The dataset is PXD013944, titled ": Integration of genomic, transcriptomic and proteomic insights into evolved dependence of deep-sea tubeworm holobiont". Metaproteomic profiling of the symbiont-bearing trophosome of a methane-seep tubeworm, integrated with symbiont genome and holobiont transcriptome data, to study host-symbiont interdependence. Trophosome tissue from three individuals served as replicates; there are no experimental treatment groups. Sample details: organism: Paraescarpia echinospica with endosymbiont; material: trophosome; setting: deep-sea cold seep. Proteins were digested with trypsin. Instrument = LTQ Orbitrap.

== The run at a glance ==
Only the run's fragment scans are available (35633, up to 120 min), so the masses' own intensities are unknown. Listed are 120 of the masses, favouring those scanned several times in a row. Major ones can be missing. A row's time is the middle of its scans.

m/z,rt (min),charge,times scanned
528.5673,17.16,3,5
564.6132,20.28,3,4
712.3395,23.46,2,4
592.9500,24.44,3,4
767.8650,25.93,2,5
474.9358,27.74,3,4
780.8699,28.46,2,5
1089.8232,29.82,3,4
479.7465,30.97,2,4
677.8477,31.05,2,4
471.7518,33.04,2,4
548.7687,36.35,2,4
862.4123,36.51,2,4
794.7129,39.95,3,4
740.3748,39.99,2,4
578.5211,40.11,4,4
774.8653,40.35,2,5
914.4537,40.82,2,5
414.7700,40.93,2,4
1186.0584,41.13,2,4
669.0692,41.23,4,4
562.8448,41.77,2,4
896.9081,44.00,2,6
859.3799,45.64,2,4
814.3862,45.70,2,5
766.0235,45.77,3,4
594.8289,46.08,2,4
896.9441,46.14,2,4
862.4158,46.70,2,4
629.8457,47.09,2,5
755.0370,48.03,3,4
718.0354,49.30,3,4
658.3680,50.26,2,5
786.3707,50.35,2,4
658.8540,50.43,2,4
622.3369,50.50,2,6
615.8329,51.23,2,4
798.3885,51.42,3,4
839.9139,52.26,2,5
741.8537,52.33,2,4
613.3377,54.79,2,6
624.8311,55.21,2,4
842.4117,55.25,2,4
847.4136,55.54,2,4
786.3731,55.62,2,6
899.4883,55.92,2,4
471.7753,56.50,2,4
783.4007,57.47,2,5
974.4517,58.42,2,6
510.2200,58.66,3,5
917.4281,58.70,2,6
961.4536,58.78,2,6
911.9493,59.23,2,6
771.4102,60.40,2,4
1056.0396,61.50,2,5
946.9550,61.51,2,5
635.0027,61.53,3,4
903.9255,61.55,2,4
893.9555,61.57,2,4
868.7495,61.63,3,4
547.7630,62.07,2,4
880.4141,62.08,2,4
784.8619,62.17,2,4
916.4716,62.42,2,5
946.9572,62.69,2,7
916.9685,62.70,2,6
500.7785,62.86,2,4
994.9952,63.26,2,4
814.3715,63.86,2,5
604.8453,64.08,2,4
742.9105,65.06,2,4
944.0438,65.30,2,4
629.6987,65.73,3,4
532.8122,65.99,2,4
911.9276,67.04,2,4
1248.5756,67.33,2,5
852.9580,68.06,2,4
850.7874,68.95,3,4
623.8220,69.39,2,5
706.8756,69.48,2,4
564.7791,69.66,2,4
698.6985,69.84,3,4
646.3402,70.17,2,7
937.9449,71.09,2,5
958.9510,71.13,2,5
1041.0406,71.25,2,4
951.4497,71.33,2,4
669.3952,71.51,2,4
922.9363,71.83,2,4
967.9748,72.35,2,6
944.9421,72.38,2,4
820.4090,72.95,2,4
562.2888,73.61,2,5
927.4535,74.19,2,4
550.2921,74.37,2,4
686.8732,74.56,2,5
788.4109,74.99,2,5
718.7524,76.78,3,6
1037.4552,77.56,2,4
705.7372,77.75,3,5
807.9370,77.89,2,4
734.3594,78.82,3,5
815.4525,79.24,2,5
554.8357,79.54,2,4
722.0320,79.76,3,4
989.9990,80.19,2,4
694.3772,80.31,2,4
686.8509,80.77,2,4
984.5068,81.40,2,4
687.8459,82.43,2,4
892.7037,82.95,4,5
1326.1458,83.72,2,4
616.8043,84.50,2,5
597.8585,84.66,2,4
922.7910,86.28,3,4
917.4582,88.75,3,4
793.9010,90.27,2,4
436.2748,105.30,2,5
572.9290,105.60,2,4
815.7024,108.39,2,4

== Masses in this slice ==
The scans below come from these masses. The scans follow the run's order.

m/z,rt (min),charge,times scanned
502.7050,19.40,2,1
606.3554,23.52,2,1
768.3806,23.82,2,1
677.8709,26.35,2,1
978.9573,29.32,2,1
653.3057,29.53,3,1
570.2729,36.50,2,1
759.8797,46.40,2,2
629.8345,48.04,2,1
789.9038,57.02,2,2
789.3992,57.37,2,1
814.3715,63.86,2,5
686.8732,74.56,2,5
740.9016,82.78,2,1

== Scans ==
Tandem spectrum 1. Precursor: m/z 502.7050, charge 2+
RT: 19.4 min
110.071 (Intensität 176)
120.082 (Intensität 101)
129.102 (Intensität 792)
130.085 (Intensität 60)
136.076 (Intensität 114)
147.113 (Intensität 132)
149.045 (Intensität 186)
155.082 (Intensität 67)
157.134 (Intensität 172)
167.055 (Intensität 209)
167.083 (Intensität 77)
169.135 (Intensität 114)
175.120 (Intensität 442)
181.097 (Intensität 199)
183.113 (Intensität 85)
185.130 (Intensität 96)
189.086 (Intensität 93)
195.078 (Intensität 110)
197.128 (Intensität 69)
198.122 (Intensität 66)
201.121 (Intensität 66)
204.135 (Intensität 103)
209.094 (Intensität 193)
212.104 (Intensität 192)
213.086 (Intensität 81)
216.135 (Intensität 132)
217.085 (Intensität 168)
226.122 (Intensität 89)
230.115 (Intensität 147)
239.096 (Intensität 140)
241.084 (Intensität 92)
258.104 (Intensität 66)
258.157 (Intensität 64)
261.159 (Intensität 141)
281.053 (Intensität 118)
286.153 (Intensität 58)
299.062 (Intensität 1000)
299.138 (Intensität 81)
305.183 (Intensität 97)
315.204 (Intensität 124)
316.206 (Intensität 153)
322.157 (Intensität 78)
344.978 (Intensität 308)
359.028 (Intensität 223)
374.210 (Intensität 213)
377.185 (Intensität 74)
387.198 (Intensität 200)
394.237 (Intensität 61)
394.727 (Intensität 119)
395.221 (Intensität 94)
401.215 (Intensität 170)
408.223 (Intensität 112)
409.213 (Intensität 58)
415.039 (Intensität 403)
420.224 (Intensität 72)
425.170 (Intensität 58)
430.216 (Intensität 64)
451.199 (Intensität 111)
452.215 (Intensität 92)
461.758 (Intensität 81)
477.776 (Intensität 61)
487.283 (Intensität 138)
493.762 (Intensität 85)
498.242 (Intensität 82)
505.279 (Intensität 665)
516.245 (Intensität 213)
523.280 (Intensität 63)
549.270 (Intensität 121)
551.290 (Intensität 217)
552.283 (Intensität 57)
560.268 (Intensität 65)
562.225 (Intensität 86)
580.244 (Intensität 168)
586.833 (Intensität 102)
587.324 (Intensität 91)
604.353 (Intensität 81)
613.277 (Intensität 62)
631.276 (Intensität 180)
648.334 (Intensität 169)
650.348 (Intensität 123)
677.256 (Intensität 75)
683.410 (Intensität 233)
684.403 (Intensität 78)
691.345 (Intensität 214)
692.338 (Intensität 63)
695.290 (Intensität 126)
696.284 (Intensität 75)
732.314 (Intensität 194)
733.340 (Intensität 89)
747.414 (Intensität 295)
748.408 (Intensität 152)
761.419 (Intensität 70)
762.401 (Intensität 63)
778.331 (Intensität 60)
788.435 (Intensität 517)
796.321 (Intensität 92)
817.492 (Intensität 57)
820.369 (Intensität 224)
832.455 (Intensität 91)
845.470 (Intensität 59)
Labelled peaks:
  175.12 y1 +R
  322.16 y2 +M[Oxidation]
  451.20 y3 +E
  580.24 y4 +E
  796.32 y6 +TD
  209.09 b2 +[Gln->pyro-Glu]-QP
  425.17 b4 +TD
  258.16 y2-CH4SO
  516.25 y4-CH4SO
  631.28 y5-CH4SO
  677.26 y5-H2O
  181.10 a2
Ranked matches:
* [Gln->pyro-Glu]-QPTDEEM[Oxidation]R (fairly high)
Looks chimeric with: SKPSVPFGGK/2 at m/z 502.28, with y1 147.11, y2 204.14, b2 216.14, y3 261.16, y5 505.28, y6 604.35, y8 788.44

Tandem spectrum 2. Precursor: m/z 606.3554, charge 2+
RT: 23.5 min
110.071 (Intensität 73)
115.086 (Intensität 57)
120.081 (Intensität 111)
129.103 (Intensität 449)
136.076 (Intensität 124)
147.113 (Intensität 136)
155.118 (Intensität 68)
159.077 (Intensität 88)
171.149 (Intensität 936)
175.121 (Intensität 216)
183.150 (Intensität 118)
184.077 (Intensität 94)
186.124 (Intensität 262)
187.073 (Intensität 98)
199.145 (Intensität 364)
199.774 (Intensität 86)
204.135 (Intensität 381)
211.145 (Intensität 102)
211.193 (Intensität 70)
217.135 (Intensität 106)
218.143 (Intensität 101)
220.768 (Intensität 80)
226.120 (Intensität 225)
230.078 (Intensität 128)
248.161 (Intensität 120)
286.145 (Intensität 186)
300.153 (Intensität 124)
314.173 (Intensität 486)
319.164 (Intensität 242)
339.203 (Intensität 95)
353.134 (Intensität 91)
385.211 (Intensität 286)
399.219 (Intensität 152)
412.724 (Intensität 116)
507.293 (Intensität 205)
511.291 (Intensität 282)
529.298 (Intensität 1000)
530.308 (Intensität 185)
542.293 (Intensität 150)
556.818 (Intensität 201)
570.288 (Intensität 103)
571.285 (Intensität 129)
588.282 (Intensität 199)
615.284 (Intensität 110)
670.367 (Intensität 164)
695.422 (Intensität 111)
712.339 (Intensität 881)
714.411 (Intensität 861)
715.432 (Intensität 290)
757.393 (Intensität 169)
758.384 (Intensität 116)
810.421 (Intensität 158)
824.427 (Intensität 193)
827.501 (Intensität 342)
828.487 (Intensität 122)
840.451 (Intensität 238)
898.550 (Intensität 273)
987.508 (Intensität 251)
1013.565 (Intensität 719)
Labelled peaks:
  147.11 y1 +K
  204.14 y2 +G
  319.16 y3 +D
  529.30 y5 +PI
  714.41 y7 +GK
  827.50 y8 +L
  898.55 y9 +A
  1013.57 y10 +D
  507.29 y10^2+
  556.82 y11^2+ +V
  199.15 b2 +VV
  314.17 b3 +D
  385.21 b4 +A
  129.10 y1-H2O
  186.12 y2-H2O
  511.29 y5-H2O
  171.15 a2
  159.08 internal DA-CO
  183.15 internal PI-CO
  187.07 internal DA
  211.15 internal PI
Ranked matches:
* VVDALGKPIDGK (high)

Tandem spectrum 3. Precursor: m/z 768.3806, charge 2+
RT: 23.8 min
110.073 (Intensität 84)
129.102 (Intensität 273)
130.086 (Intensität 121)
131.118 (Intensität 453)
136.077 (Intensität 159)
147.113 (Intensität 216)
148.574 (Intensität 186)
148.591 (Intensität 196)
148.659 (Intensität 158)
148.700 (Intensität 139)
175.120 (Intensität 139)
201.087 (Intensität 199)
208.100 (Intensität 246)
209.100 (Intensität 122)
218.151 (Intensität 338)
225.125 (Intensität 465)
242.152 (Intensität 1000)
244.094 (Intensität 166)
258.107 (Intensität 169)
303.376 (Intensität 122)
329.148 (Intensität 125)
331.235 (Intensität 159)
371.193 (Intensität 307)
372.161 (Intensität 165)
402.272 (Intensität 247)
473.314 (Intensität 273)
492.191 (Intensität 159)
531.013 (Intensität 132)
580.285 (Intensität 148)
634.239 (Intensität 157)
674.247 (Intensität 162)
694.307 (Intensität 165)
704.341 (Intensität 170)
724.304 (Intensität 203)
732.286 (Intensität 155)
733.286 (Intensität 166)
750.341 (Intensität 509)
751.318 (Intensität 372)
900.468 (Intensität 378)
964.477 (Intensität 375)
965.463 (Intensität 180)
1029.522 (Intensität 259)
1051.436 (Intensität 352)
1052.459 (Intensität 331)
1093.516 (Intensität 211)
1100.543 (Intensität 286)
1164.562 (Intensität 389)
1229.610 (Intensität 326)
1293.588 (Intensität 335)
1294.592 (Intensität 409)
Labelled peaks:
  147.11 y1 +K
  218.15 y2 +A
  331.24 y3 +L
  402.27 y4 +A
  473.31 y5 +A
  964.48 y9
  1093.52 y10 +E
  1164.56 y11 +A
  1293.59 y12 +E
  242.15 b2 +LQ
  371.19 b3 +E
  129.10 y1-H2O
  130.09 y1-NH3
  1029.52 y10-CH4SO
  1229.61 y12-CH4SO
  225.13 b2-NH3
  329.15 internal QEA
  1294.59 y12 isotope
Ranked matches:
* LQEAESQM[Oxidation]EAALAK picked at isotope +1 (high)

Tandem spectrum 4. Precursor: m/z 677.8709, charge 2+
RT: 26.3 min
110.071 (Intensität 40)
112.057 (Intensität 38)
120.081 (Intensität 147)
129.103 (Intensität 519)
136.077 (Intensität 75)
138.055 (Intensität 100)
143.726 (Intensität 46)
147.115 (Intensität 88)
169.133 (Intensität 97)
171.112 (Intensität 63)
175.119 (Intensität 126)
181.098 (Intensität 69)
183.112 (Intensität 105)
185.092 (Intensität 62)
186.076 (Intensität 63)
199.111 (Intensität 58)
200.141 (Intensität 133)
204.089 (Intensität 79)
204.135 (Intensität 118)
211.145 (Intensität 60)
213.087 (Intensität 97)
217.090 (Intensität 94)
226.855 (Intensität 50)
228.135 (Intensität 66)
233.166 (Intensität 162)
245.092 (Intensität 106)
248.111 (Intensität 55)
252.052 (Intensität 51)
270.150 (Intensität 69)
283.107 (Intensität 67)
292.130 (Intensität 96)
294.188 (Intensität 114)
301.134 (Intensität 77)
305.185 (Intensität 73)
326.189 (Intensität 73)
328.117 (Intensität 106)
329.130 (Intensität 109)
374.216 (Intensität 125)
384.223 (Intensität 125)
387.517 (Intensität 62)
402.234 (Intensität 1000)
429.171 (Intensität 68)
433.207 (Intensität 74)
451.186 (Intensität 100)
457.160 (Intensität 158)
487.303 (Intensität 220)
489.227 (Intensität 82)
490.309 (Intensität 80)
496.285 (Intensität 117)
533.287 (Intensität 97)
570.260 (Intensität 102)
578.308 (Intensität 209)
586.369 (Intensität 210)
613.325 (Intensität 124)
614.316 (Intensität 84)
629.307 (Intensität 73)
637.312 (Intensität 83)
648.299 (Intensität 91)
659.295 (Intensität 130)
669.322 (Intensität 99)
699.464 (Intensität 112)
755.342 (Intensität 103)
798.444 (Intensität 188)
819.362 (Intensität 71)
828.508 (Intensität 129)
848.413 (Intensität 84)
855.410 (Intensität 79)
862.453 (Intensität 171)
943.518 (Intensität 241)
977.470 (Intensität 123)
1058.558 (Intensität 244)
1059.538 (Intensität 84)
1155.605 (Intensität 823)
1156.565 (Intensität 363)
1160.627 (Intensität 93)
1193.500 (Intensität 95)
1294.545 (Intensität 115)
Labelled peaks:
  175.12 y1 +R
  374.22 y3 +AQ
  487.30 y4 +I
  586.37 y5 +V
  699.46 y6 +L
  828.51 y7 +E
  943.52 y8 +D
  1058.56 y9 +D
  1155.61 y10 +P
  578.31 y10^2+
  200.14 b2 +AK
  183.11 b2-NH3
  328.12 internal PDD
  457.16 internal PDDE
Ranked matches:
* AKPDDELVIAQR (high)

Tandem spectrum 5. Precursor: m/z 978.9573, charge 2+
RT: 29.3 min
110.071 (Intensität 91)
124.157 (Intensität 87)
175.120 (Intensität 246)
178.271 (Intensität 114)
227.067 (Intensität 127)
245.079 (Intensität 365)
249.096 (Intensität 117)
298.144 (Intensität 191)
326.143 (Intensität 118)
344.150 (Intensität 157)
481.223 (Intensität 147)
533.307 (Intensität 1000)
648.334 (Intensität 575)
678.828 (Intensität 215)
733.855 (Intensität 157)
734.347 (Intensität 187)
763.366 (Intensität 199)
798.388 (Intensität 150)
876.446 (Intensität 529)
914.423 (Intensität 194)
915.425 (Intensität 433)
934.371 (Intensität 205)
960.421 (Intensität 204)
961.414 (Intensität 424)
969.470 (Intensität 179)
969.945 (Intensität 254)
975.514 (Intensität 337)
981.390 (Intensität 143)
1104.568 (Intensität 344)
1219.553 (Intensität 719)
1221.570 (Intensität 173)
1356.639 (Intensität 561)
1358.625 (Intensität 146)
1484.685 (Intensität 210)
Labelled peaks:
  175.12 y1 +R
  533.31 y5
  648.33 y6 +D
  763.37 y7 +D
  876.45 y8 +L
  975.51 y9 +V
  1104.57 y10 +E
  1356.64 y12 +HD
  678.83 y12^2+
  1484.69 y13 +Q
  245.08 b2 +ED
  344.15 b3 +V
  981.39 b8
  733.86 y13-H2O^2+
  734.35 y13-NH3^2+
  227.07 b2-H2O
  969.95 p-NH3^2+
  110.07 immonium H
Ranked matches:
* EDVQQHDEVLDDGTTVR picked at isotope +1 (high)

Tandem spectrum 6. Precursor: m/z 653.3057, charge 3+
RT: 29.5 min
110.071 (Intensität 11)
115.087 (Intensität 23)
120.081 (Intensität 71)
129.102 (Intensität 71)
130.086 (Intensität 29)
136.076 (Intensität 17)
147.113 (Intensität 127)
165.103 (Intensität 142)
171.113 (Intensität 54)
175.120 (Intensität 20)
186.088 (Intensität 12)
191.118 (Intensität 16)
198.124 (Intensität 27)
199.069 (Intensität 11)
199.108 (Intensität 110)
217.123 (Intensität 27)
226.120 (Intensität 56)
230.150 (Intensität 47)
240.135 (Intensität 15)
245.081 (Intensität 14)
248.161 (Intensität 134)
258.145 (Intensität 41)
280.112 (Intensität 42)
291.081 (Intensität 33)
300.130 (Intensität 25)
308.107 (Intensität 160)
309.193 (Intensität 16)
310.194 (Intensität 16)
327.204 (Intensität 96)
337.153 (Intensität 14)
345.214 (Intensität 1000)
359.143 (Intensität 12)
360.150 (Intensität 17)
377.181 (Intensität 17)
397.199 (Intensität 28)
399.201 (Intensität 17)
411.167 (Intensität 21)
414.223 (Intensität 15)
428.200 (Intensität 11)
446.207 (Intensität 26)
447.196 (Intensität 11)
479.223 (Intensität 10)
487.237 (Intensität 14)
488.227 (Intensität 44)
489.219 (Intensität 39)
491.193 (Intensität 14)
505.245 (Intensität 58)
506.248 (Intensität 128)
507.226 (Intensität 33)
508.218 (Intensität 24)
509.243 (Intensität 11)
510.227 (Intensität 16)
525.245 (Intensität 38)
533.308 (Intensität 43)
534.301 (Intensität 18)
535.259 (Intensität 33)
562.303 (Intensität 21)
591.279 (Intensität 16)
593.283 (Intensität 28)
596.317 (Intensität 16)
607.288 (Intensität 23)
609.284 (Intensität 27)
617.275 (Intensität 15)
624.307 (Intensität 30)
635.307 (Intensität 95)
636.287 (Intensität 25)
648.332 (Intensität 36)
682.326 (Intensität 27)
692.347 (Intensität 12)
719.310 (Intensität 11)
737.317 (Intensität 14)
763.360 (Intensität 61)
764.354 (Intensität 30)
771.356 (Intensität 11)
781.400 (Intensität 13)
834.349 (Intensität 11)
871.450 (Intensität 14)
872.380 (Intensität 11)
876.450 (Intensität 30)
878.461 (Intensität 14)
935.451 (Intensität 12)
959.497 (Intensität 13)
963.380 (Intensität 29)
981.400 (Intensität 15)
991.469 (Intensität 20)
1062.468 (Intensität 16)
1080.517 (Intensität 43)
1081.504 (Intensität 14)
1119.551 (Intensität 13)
Labelled peaks:
  175.12 y1 +R
  533.31 y5
  648.33 y6 +D
  763.36 y7 +D
  876.45 y8 +L
  245.08 b2 +ED
  737.32 b6
  981.40 b8 +DE
  491.19 b8^2+
  258.15 y5-H2O^2+
  719.31 b6-H2O
  834.35 b7-H2O
  963.38 b8-H2O
  1062.47 b9-H2O
  110.07 immonium H
Ranked matches:
* EDVQQHDEVLDDGTTVR picked at isotope +2 (fairly high)

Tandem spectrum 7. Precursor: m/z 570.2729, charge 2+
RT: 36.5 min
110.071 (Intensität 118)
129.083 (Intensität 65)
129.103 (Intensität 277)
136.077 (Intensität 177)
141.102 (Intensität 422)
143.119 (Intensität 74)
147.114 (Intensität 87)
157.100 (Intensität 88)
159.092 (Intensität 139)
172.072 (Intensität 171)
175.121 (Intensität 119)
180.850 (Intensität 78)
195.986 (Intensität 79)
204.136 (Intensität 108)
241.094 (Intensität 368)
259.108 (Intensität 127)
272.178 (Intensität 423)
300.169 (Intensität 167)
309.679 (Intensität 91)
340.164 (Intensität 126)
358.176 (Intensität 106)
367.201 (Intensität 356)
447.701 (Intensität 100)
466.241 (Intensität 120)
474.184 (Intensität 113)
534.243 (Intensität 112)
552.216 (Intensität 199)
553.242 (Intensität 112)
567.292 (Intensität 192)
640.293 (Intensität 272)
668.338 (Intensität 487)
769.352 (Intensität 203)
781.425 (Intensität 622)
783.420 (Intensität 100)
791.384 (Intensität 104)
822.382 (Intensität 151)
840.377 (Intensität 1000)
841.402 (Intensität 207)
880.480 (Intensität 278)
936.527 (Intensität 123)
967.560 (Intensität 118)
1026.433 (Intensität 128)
Labelled peaks:
  147.11 y1 +K
  204.14 y2 +G
  367.20 y3 +Y
  640.29 y6 +TGD
  840.38 y8 +AE
  1026.43 y9 +W
  300.17 b2 +LW
  129.10 y1-H2O
  272.18 a2
  136.08 immonium Y
  159.09 immonium W
Ranked matches:
* LWAETGDYGK (high)
Looks chimeric with: NGSVLTTGFSR/2 at m/z 569.80, with b2 172.07, y1 175.12, b4 358.18, y4 466.24, y5 567.29, y6 668.34, y7 781.43

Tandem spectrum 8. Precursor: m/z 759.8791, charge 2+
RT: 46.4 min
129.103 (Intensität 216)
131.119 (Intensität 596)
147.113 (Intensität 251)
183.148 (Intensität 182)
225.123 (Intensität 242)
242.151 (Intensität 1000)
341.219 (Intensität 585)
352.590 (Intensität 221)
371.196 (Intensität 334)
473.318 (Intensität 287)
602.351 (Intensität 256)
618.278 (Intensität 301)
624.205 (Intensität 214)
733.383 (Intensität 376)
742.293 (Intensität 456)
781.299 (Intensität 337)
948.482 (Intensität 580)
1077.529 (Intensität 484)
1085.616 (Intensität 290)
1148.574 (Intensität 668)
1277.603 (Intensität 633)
Labelled peaks:
  147.11 y1 +K
  602.35 y6
  733.38 y7 +M
  948.48 y9 +SQ
  1077.53 y10 +E
  1148.57 y11 +A
  1277.60 y12 +E
  242.15 b2 +LQ
  371.20 b3 +E
  129.10 y1-H2O
  225.12 b2-NH3
Ranked matches:
* LQEAESQMEAALAK (high)

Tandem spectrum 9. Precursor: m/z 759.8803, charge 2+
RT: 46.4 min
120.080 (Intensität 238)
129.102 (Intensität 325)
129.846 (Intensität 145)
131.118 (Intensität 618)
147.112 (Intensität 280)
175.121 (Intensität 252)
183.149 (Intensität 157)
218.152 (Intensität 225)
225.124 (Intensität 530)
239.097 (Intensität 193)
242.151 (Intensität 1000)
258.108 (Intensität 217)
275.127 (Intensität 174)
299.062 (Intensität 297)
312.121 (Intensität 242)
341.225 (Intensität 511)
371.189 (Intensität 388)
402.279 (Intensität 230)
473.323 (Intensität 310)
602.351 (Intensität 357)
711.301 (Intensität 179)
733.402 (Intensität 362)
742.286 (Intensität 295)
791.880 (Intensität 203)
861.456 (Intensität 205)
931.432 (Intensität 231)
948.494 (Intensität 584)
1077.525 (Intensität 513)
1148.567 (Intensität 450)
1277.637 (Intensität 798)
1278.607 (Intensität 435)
Same precursor as scan 8 and at about the same time. Recurring here: scan 8's b2, b3, y1, y6, y9, y10 and y11.
Labelled peaks:
  147.11 y1 +K
  218.15 y2 +A
  602.35 y6
  733.40 y7 +M
  861.46 y8 +Q
  948.49 y9 +S
  1077.53 y10 +E
  1148.57 y11 +A
  242.15 b2 +LQ
  371.19 b3 +E
  129.10 y1-H2O
  225.12 b2-NH3
  258.11 internal QE
Ranked matches:
* LQEAESQMEAALAK (high)

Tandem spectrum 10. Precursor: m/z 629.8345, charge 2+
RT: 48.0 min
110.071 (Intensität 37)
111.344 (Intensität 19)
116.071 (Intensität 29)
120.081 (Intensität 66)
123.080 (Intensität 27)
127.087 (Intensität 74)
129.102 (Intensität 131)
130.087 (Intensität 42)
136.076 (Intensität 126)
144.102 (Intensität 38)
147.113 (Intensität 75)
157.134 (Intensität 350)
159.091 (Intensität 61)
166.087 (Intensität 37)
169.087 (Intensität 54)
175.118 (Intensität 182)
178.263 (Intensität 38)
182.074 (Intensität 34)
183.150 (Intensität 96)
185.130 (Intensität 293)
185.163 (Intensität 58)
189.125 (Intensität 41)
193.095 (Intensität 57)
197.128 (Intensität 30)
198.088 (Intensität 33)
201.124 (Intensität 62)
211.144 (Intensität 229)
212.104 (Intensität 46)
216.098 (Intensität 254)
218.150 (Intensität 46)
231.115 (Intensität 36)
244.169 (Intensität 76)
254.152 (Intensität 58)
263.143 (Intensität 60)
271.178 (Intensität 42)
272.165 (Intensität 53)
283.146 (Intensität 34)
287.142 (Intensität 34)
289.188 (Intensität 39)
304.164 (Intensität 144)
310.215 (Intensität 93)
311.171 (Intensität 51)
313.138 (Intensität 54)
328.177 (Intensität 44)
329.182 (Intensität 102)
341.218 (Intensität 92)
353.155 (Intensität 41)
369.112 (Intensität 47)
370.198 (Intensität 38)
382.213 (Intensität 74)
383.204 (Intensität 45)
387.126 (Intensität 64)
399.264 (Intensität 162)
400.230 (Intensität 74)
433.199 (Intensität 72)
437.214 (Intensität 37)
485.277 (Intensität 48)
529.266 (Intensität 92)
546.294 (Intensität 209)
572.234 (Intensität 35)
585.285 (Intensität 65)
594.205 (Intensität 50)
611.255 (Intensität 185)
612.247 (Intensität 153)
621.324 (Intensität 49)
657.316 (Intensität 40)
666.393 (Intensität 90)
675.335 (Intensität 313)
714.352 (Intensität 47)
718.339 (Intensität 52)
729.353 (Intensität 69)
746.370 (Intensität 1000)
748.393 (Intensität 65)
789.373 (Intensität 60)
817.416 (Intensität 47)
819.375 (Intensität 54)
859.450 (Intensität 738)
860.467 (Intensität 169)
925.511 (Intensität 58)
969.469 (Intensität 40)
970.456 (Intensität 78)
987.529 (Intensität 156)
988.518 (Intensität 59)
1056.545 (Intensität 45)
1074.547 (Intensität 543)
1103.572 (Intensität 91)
Labelled peaks:
  175.12 y1 +R
  304.16 y2 +E
  433.20 y3 +E
  546.29 y4 +I
  675.34 y5 +E
  746.37 y6 +A
  859.45 y7 +L
  987.53 y8 +Q
  1074.55 y9 +S
  185.13 b2 +AL
  272.17 b3 +S
  287.14 y2-NH3
  529.27 y4-NH3
  657.32 y5-H2O
  729.35 y6-NH3
  1056.55 y9-H2O
  254.15 b3-H2O
  382.21 b4-H2O
  157.13 a2
  244.17 a3
  621.32 p-NH3^2+
  198.09 internal SQ-H2O
  201.12 internal LS
  216.10 internal SQ
  311.17 internal LSQ-H2O
  329.18 internal LSQ
Ranked matches:
* ALSQLAEIEER (high)

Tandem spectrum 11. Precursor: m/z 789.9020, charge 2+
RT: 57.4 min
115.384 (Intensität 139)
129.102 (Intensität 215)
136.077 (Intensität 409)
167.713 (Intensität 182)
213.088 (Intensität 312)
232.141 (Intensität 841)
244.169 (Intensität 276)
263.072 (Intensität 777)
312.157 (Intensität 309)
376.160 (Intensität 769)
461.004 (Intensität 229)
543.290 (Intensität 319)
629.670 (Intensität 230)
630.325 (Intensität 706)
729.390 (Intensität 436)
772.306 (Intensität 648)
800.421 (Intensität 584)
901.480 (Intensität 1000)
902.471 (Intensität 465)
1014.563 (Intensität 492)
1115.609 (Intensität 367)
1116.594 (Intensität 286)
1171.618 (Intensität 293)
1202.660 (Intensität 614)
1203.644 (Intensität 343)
Labelled peaks:
  232.14 y2 +GR
  543.29 y5 +PVD
  630.33 y6 +S
  729.39 y7 +V
  800.42 y8 +A
  901.48 y9 +T
  1014.56 y10 +L
  1115.61 y11 +T
  1202.66 y12 +S
  263.07 b2 +M[Oxidation]D
  376.16 b3 +L
  312.16 b3-CH4SO
Ranked matches:
* M[Oxidation]DLSTLTAVSPVDGR picked at isotope +1 (high)

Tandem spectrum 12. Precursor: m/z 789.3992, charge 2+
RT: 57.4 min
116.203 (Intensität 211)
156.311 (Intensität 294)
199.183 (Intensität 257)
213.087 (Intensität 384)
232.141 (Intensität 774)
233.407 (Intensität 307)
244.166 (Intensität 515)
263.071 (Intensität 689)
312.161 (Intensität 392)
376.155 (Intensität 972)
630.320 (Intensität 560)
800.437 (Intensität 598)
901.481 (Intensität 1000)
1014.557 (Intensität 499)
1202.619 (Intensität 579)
Labelled peaks:
  232.14 y2 +GR
  630.32 y6
  800.44 y8 +AV
  901.48 y9 +T
  1014.56 y10 +L
  1202.62 y12 +ST
  263.07 b2 +M[Oxidation]D
  376.16 b3 +L
Ranked matches:
* M[Oxidation]DLSTLTAVSPVDGR (high)

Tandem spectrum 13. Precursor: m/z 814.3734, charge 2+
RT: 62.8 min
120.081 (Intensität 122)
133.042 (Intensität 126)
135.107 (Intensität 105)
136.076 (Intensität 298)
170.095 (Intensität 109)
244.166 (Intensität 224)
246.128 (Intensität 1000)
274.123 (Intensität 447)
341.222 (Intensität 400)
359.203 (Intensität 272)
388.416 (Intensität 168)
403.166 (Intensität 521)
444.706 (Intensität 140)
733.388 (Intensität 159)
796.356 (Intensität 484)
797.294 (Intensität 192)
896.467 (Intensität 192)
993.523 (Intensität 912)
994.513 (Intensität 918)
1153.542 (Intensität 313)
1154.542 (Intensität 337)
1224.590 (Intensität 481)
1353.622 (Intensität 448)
Labelled peaks:
  359.20 y3 +PSR
  733.39 y6 +FLN
  896.47 y7 +Y
  993.52 y8 +P
  1153.54 y9 +C[Carbamidomethyl]
  1224.59 y10 +A
  1353.62 y11 +E
  274.12 b2 +C[Carbamidomethyl]L
  403.17 b3 +E
  133.04 a1
  246.13 a2
  120.08 immonium F
  136.08 immonium Y
  1154.54 y9 isotope
Ranked matches:
* C[Carbamidomethyl]LEAC[Carbamidomethyl]PYFLNPSR picked at isotope +1 (high)

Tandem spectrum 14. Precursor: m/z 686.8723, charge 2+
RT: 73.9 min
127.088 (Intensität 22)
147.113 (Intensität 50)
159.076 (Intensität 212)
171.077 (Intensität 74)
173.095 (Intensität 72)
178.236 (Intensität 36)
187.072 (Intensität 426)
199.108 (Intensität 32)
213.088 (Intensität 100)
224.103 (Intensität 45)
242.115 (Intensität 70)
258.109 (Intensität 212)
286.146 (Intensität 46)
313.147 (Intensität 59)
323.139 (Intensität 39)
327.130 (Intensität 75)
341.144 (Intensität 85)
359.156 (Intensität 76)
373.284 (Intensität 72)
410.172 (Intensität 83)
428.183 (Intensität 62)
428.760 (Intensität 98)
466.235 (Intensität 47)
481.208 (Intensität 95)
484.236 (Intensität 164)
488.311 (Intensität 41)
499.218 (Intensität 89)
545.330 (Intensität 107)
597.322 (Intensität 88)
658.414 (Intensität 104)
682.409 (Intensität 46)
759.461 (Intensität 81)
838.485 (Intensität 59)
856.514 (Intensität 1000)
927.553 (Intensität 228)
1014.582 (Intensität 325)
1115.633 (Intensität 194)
Labelled peaks:
  147.11 y1 +K
  373.28 y3 +LL
  488.31 y4 +D
  545.33 y5 +G
  658.41 y6 +L
  759.46 y7 +T
  856.51 y8 +P
  428.76 y8^2+
  927.55 y9 +A
  1014.58 y10 +S
  1115.63 y11 +T
  187.07 b2 +DA
  258.11 b3 +A
  359.16 b4 +T
  341.14 b4-H2O
  428.18 b5-H2O
  499.22 b6-H2O
  159.08 a2
  199.11 internal PT
  597.32 internal PTLGDL
Ranked matches:
* DAATSAPTLGDLLK (high)

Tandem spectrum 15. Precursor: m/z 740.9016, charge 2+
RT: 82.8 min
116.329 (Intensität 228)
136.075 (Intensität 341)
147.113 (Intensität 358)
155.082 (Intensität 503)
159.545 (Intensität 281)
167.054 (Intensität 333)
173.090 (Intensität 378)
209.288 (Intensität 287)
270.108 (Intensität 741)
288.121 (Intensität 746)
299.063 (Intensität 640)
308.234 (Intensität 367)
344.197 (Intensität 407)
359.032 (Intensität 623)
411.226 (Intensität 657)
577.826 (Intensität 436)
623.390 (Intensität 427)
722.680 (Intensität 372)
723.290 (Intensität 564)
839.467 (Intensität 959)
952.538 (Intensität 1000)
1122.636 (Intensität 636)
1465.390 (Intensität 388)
Labelled peaks:
  147.11 y1 +K
  411.23 y3 +TY
  839.47 y7
  952.54 y8 +L
  1122.64 y10 +GL
  288.12 b3 +ASE
  270.11 b3-H2O
  136.08 immonium Y
Ranked matches:
* ASEAGLLTDVLTYK (fairly high)

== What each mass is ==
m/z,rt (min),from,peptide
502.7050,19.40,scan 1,[Gln->pyro-Glu]-QPTDEEM[Oxidation]R
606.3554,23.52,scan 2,VVDALGKPIDGK
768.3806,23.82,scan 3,LQEAESQM[Oxidation]EAALAK picked at isotope +1
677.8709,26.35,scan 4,AKPDDELVIAQR
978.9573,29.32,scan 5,EDVQQHDEVLDDGTTVR picked at isotope +1
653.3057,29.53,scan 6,EDVQQHDEVLDDGTTVR picked at isotope +2
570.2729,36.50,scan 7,LWAETGDYGK
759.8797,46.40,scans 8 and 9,LQEAESQMEAALAK
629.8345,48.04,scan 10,ALSQLAEIEER
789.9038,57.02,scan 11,M[Oxidation]DLSTLTAVSPVDGR picked at isotope +1
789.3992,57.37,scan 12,M[Oxidation]DLSTLTAVSPVDGR
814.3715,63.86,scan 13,C[Carbamidomethyl]LEAC[Carbamidomethyl]PYFLNPSR picked at isotope +1
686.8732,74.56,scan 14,DAATSAPTLGDLLK
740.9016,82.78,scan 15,ASEAGLLTDVLTYK